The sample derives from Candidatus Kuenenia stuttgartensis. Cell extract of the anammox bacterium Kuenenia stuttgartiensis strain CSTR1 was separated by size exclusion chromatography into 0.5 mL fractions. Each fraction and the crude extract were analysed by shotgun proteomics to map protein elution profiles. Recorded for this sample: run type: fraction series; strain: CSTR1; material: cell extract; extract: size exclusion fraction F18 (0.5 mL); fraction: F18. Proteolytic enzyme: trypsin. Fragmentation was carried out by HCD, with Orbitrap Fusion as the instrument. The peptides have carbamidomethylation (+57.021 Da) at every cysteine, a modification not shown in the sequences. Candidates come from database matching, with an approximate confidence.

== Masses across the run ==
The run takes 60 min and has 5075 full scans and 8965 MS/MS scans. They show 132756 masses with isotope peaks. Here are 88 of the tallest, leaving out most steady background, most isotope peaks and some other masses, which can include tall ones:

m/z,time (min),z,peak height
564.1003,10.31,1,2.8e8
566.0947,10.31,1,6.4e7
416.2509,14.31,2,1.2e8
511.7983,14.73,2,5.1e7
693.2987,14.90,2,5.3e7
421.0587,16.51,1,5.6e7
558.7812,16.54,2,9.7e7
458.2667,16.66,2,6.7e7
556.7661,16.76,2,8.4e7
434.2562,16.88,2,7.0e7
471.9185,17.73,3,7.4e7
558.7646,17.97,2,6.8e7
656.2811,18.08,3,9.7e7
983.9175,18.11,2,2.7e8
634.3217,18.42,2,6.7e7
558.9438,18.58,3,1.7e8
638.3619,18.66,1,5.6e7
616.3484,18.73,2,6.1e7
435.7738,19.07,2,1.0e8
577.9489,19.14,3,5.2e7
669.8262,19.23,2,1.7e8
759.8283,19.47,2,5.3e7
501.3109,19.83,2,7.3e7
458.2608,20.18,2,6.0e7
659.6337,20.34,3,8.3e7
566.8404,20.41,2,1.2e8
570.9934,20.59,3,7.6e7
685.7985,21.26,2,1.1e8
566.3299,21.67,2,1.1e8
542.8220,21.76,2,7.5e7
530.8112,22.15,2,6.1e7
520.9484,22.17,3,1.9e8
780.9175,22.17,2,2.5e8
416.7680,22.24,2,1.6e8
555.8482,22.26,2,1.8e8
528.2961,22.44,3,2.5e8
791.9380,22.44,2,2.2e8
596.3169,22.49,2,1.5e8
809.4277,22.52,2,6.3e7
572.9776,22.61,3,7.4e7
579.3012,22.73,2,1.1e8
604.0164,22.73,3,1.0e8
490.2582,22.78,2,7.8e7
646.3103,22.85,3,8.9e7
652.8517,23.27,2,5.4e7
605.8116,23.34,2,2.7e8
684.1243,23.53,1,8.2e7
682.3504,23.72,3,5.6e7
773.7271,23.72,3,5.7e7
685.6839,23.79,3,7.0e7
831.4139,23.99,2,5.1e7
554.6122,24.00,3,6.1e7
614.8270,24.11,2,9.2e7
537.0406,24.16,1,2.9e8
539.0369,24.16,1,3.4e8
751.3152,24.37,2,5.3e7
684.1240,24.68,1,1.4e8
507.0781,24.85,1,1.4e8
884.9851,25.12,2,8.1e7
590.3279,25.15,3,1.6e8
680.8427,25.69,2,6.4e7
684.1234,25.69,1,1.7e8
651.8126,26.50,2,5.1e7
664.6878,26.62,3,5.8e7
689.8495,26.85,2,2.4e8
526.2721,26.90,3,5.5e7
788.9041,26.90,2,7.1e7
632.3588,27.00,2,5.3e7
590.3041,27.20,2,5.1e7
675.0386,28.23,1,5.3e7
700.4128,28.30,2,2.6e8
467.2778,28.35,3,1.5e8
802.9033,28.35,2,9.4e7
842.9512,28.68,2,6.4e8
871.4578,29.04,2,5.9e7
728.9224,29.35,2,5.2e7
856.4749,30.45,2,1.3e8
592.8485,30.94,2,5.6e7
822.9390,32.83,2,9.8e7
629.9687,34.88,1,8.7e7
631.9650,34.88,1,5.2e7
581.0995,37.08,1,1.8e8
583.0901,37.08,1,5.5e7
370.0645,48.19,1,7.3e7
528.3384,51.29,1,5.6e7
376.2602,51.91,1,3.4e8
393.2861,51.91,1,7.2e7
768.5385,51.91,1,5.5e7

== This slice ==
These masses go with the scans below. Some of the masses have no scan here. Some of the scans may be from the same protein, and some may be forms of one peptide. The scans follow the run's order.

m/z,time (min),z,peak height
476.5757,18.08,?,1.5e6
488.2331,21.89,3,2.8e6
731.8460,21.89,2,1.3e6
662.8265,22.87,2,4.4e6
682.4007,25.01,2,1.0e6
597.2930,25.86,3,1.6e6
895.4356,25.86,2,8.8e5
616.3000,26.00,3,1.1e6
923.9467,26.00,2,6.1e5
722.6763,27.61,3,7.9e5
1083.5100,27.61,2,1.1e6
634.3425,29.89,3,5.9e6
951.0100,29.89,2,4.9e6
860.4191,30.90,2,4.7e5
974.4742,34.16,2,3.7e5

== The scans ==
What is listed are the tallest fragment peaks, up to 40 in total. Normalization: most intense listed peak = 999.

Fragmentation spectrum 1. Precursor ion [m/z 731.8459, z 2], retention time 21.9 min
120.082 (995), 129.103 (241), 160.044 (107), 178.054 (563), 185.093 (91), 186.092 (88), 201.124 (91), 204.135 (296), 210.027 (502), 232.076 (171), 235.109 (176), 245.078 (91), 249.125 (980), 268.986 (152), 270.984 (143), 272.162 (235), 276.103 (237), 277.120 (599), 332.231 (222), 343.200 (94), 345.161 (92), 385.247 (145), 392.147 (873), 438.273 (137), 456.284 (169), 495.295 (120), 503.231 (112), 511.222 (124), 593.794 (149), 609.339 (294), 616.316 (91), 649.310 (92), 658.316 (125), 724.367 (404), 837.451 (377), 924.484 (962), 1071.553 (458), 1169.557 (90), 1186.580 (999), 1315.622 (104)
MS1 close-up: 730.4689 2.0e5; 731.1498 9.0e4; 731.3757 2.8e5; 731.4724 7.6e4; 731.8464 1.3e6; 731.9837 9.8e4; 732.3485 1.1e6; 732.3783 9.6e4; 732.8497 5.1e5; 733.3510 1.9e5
Best match: FEDFSLDNYKGK
How sure: confident
Not ruled out: none close
Protein: Alkyl hydroperoxide reductase C (KsCSTR_48660, A0A6G7GY51, Kuenenia stuttgartiensis)
Peak assignments:
1186.580  y10
120.082  immonium F
249.125  a2
924.484  y8
392.147  b3
277.120  b2
1071.553  y9
724.367  y6
837.451  y7
204.135  y2
609.339  y5
129.103  y1-H2O
332.231  y3
235.109  internal FS
593.794  y10++
658.316  y11++
495.295  y4
1315.622  y11
649.310  y11-H2O++
245.078  internal ED
201.124  internal SL
1169.557  y10-NH3

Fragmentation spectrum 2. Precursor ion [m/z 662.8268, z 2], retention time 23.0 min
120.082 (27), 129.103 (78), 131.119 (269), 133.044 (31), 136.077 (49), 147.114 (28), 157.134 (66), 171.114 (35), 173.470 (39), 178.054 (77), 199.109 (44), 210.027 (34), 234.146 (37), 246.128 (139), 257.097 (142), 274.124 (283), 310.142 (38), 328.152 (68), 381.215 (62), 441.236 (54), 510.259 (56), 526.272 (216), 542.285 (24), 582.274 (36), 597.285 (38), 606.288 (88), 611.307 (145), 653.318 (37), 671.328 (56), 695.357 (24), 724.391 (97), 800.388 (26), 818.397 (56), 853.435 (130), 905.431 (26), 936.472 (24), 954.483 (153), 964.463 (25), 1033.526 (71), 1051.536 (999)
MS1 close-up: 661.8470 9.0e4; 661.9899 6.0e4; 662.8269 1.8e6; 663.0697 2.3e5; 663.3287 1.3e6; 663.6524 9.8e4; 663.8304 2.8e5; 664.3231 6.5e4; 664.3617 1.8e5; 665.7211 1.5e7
Best match: ICPTEITEFSK
How sure: confident
Not ruled out: none close
Protein: Alkyl hydroperoxide reductase C (KsCSTR_48660, A0A6G7GY51, Kuenenia stuttgartiensis)
Peak assignments:
1051.536  y9
274.124  b2
526.272  y9++
954.483  y8
611.307  y5
246.128  a2
853.435  y7
724.391  y6
606.288  y10++
129.103  y1-H2O
1033.526  y9-H2O
328.152  internal PTE
381.215  y3
671.328  internal PTEITE
510.259  y4
441.236  internal PTEI
199.109  internal PT
310.142  internal PTE-H2O
597.285  y10-H2O++
234.146  y2
171.114  internal PT-CO
133.044  immonium C(cam)
147.114  y1
120.082  immonium F
542.285  internal PTEIT
936.472  y8-H2O

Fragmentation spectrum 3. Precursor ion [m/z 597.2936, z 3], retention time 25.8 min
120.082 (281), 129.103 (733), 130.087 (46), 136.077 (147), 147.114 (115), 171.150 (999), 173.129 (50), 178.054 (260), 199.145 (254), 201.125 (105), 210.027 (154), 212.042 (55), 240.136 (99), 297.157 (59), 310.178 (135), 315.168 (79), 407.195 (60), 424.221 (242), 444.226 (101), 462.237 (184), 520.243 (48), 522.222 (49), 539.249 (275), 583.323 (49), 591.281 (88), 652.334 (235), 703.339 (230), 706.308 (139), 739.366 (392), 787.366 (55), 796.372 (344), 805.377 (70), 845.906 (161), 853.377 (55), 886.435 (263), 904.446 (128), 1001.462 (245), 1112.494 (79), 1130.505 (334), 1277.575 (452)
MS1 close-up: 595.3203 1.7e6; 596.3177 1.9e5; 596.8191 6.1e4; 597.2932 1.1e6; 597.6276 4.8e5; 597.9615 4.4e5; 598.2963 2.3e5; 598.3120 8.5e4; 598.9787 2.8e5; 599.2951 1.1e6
Best match: VVGEKFEDFSLDNYK
How sure: confident
Not ruled out: none close
Protein: Alkyl hydroperoxide reductase C (KsCSTR_48660, A0A6G7GY51, Kuenenia stuttgartiensis)
Peak assignments:
171.150  a2
129.103  y1-H2O
1277.575  y10
739.366  y6
796.372  y13++
1130.505  y9
120.082  immonium F
539.249  y4
886.435  y7
199.145  b2
1001.462  y8
424.221  y3
652.334  y5
703.339  y11++
462.237  internal GEKF
845.906  y14++
136.077  immonium Y
310.178  y2
904.446  b8
147.114  y1
201.125  internal SL
1112.494  y9-H2O
315.168  internal GEK
407.195  y3-NH3
297.157  internal GEK-H2O
787.366  y13-H2O++
173.129  internal SL-CO
522.222  y4-NH3
520.243  internal KFED
130.087  y1-NH3

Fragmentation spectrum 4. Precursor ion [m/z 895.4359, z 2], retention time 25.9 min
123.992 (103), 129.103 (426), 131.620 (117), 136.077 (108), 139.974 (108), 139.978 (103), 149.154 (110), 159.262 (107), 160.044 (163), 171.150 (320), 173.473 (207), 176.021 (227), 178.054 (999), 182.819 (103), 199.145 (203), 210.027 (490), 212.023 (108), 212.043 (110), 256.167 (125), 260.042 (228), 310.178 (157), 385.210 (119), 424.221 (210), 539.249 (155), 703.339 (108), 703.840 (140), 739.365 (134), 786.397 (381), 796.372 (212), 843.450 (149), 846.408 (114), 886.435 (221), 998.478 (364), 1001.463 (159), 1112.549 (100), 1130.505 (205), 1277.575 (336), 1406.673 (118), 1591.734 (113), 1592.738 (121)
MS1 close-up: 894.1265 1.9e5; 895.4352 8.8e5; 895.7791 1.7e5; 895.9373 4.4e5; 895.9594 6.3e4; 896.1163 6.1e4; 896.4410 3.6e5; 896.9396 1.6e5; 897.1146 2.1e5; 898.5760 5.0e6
Same neutral mass as scan 3, at another charge and at about the same time. Recurring here: scan 3's y4, y6, y7, y8, y9, y10, y11++ and y13++.
Best match: VVGEKFEDFSLDNYK
How sure: confident
Not ruled out: none close
Protein: Alkyl hydroperoxide reductase C (KsCSTR_48660, A0A6G7GY51, Kuenenia stuttgartiensis)
Peak assignments:
129.103  y1-H2O
1277.575  y10
171.150  a2
886.435  y7
796.372  y13++
424.221  y3
1130.505  y9
199.145  b2
1001.463  y8
310.178  y2
539.249  y4
703.840  y11++ 13C
739.365  y6
256.167  b3
1592.738  y13 13C
385.210  b4
1591.734  y13
703.339  y11++
136.077  immonium Y

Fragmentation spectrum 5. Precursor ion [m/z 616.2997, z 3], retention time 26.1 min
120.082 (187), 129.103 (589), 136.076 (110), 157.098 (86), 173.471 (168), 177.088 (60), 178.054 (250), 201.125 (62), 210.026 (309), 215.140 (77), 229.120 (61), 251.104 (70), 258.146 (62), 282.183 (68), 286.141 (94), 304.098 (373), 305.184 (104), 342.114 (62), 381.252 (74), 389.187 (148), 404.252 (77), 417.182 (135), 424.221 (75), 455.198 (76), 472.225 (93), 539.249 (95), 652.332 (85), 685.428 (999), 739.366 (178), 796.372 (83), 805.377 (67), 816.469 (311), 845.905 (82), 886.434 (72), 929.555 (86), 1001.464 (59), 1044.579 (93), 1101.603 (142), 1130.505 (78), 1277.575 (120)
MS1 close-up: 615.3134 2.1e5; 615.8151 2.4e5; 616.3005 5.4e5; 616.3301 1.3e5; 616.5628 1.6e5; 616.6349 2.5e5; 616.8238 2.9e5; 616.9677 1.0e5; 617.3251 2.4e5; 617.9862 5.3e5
Relative to scan 3, this peptide measures about 57.02 Da heavier. Shared peaks include scan 3's y5, y6, y7, y8, y9, y10, y13++ and y14++.
Best match: GVVGEKFEDFSLDNYK
How sure: confident
Not ruled out: none close
Protein: Alkyl hydroperoxide reductase C (KsCSTR_48660, A0A6G7GY51, Kuenenia stuttgartiensis)
Peak assignments:
129.103  a2
120.082  immonium F
739.366  y6
1277.575  y10
136.076  immonium Y
539.249  y4
286.141  internal VGE
157.098  b2
652.332  y5
796.372  y13++
845.905  y14++
1130.505  y9
424.221  y3
886.434  y7
1001.464  y8

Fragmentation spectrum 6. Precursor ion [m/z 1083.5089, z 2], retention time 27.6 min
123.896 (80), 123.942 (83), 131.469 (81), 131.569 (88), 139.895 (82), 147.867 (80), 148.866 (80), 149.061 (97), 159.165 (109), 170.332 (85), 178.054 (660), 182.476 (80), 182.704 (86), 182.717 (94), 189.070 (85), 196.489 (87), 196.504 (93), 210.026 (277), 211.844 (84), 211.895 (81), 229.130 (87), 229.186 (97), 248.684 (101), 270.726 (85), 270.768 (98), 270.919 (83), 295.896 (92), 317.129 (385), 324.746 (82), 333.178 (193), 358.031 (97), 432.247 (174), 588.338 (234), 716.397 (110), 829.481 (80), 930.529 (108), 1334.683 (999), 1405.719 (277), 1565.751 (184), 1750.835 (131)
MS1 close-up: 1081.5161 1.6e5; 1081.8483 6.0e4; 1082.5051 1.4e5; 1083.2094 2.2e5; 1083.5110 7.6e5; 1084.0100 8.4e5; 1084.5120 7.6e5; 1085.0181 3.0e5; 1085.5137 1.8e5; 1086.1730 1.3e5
Best match: GMQVGQCAPCFTLQGVVGEK
How sure: confident
Not ruled out: none close
Protein: Alkyl hydroperoxide reductase C (KsCSTR_48660, A0A6G7GY51, Kuenenia stuttgartiensis)
Peak assignments:
1334.683  y12
317.129  b3
1405.719  y13
588.338  y6
333.178  y3
1565.751  y14
432.247  y4
1750.835  y16
716.397  y7
930.529  y9
189.070  b2
829.481  y8

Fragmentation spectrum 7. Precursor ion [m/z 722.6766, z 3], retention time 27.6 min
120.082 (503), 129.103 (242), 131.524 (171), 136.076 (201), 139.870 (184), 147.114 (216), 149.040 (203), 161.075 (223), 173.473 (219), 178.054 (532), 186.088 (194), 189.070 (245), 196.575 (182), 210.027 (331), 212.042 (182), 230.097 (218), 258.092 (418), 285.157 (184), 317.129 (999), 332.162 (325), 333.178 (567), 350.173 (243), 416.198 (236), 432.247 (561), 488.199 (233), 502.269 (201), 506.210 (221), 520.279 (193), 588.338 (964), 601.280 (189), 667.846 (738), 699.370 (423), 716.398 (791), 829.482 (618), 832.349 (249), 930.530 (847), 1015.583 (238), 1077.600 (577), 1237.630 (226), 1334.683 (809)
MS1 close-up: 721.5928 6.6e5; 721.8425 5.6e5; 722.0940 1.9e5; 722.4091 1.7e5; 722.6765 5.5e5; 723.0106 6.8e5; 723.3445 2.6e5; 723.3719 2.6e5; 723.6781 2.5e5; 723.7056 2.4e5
The same neutral mass as scan 6, in a different charge state and at about the same time. The peaks in common include scan 6's b3, y3, y4, y6, y7, y8, y9 and y12.
Best match: GMQVGQCAPCFTLQGVVGEK
How sure: confident
Not ruled out: none close
Protein: Alkyl hydroperoxide reductase C (KsCSTR_48660, A0A6G7GY51, Kuenenia stuttgartiensis)
Peak assignments:
317.129  b3
588.338  y6
930.530  y9
1334.683  y12
716.398  y7
667.846  y12++
829.482  y8
1077.600  y10
333.178  y3
432.247  y4
120.082  immonium F
699.370  y7-NH3
258.092  internal PC
832.349  b8
189.070  b2
129.103  y1-H2O
416.198  b4
1237.630  y11
161.075  a2
506.210  internal PCFT
230.097  internal PC-CO
147.114  y1
186.088  internal GQ
601.280  b6
285.157  internal QVG

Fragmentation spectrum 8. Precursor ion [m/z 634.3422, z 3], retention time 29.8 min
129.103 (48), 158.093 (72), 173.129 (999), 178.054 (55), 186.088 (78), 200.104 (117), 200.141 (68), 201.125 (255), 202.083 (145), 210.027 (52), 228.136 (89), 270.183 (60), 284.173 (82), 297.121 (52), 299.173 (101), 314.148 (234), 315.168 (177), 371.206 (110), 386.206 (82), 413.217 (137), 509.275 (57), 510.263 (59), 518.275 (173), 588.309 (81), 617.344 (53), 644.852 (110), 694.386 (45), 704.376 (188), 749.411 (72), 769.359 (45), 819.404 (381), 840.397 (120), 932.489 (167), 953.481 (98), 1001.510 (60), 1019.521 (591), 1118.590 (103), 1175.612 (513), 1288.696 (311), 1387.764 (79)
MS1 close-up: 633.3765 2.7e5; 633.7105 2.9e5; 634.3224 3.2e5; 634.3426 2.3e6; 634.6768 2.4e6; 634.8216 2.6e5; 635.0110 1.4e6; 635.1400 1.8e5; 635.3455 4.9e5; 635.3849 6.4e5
Best match: SLNAQVLGVSIDSVFSHK
How sure: confident
Not ruled out: none close
Protein: Alkyl hydroperoxide reductase C (KsCSTR_48660, A0A6G7GY51, Kuenenia stuttgartiensis)
Peak assignments:
173.129  a2
1019.521  y9
1175.612  y11
819.404  y7
1288.696  y12
201.125  b2
314.148  internal NAQ
704.376  y6
315.168  b3
518.275  y4
932.489  y8
413.217  internal NAQV
200.104  internal AQ
644.852  y12++
371.206  y3
1118.590  y10
299.173  internal LNA
228.136  internal LN
284.173  y2
386.206  b4
588.309  y11++
1387.764  y13
186.088  internal NA
158.093  internal NA-CO
749.411  y14-H2O++
200.141  internal LN-CO
270.183  internal VLG
1001.510  y9-H2O
510.263  y9++
617.344  y5
129.103  y1-H2O
694.386  y13++

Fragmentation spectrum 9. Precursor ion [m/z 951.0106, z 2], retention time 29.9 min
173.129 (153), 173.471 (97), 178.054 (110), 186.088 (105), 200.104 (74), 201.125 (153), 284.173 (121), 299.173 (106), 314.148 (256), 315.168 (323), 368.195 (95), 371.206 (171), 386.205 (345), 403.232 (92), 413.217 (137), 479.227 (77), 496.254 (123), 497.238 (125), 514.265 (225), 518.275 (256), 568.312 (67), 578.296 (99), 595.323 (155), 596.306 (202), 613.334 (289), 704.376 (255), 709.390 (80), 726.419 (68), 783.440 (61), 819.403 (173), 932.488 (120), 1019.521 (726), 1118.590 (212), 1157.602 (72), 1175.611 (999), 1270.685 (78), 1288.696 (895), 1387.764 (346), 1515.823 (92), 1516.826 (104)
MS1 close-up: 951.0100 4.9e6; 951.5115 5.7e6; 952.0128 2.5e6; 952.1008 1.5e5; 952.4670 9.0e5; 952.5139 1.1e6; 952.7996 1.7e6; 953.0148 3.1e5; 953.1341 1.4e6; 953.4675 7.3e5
The same neutral mass as scan 8, at another charge and at about the same time. Recurring here: that scan's y6, y7, y8, y9, y10, y11, y12 and y13.
Best match: SLNAQVLGVSIDSVFSHK
How sure: confident
Not ruled out: none close
Protein: Alkyl hydroperoxide reductase C (KsCSTR_48660, A0A6G7GY51, Kuenenia stuttgartiensis)
Peak assignments:
1175.611  y11
1288.696  y12
1019.521  y9
1387.764  y13
386.205  b4
315.168  b3
613.334  b6
314.148  internal NAQ
518.275  y4
704.376  y6
514.265  b5
1118.590  y10
596.306  b6-NH3
819.403  y7
371.206  y3
595.323  b6-H2O
173.129  a2
201.125  b2
413.217  internal NAQV
497.238  b5-NH3
496.254  b5-H2O
284.173  y2
932.488  y8
299.173  internal LNA
186.088  internal NA
1516.826  y14 13C
368.195  b4-H2O
1515.823  y14
709.390  b7-NH3
1270.685  y12-H2O
200.104  internal AQ
1157.602  y11-H2O
726.419  b7
783.440  b8

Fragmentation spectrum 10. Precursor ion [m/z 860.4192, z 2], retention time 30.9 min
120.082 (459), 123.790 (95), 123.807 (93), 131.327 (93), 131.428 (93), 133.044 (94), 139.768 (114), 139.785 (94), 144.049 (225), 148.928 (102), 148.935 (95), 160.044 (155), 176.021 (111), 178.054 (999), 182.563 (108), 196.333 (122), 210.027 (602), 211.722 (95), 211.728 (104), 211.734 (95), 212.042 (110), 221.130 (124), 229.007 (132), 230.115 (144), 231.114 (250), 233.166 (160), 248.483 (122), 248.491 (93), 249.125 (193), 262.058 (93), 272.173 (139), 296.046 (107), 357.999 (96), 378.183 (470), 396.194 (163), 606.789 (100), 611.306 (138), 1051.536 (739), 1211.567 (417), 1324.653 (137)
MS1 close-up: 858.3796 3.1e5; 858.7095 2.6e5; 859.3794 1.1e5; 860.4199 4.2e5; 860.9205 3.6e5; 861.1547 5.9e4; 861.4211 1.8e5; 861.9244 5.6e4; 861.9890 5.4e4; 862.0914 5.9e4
Best match: FTFICPTEITEFSK
How sure: fairly confident
Not ruled out: none close
Protein: Alkyl hydroperoxide reductase C (KsCSTR_48660, A0A6G7GY51, Kuenenia stuttgartiensis)
Peak assignments:
1051.536  y9
378.183  b3-H2O
120.082  immonium F
1211.567  y10
231.114  b2-H2O
249.125  b2
396.194  b3
611.306  y5
1324.653  y11
221.130  a2
133.044  immonium C(cam)

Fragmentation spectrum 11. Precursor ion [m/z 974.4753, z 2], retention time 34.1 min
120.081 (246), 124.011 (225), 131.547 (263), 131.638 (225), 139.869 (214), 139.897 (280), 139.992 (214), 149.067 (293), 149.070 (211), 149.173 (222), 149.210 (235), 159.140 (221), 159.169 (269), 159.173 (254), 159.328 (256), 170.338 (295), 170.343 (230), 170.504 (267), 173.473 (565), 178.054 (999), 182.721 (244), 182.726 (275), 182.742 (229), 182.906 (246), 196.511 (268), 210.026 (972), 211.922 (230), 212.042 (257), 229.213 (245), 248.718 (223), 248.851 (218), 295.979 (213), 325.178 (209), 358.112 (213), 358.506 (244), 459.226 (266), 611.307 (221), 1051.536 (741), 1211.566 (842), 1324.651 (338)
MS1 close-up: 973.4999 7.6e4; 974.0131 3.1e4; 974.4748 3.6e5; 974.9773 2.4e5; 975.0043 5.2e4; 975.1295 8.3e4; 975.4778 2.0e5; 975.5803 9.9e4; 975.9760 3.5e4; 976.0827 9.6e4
Against scan 10, the neutral mass is about 228.11 Da heavier. Shared peaks include that scan's y5, y9, y10 and y11.
Best match: LDFTFICPTEITEFSK
How sure: fairly confident
Not ruled out: none close
Protein: Alkyl hydroperoxide reductase C (KsCSTR_48660, A0A6G7GY51, Kuenenia stuttgartiensis)
Peak assignments:
1211.566  y10
1051.536  y9
1324.651  y11
459.226  b4-H2O
120.081  immonium F
611.307  y5

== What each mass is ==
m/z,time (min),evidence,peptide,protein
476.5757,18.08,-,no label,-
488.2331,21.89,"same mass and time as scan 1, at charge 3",FEDFSLDNYKGK,Alkyl hydroperoxide reductase C (A0A6G7GY51)
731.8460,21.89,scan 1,FEDFSLDNYKGK,Alkyl hydroperoxide reductase C (A0A6G7GY51)
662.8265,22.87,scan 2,ICPTEITEFSK,Alkyl hydroperoxide reductase C (A0A6G7GY51)
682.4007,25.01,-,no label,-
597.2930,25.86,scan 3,VVGEKFEDFSLDNYK,Alkyl hydroperoxide reductase C (A0A6G7GY51)
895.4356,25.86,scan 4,VVGEKFEDFSLDNYK,Alkyl hydroperoxide reductase C (A0A6G7GY51)
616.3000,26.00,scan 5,GVVGEKFEDFSLDNYK,Alkyl hydroperoxide reductase C (A0A6G7GY51)
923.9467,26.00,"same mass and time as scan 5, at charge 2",GVVGEKFEDFSLDNYK,Alkyl hydroperoxide reductase C (A0A6G7GY51)
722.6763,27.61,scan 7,GMQVGQCAPCFTLQGVVGEK,Alkyl hydroperoxide reductase C (A0A6G7GY51)
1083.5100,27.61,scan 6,GMQVGQCAPCFTLQGVVGEK,Alkyl hydroperoxide reductase C (A0A6G7GY51)
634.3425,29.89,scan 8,SLNAQVLGVSIDSVFSHK,Alkyl hydroperoxide reductase C (A0A6G7GY51)
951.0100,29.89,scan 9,SLNAQVLGVSIDSVFSHK,Alkyl hydroperoxide reductase C (A0A6G7GY51)
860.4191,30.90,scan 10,FTFICPTEITEFSK,Alkyl hydroperoxide reductase C (A0A6G7GY51)
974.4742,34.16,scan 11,LDFTFICPTEITEFSK,Alkyl hydroperoxide reductase C (A0A6G7GY51)

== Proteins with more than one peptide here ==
- Scans 1, 2, 3, 4, 5, 6, 7, 8, 9, 10 and 11: 8 peptides of Alkyl hydroperoxide reductase C (KsCSTR_48660, A0A6G7GY51, Kuenenia stuttgartiensis). These scans cover residues 2-33, 42-57 and 64-81 of its 173 residues.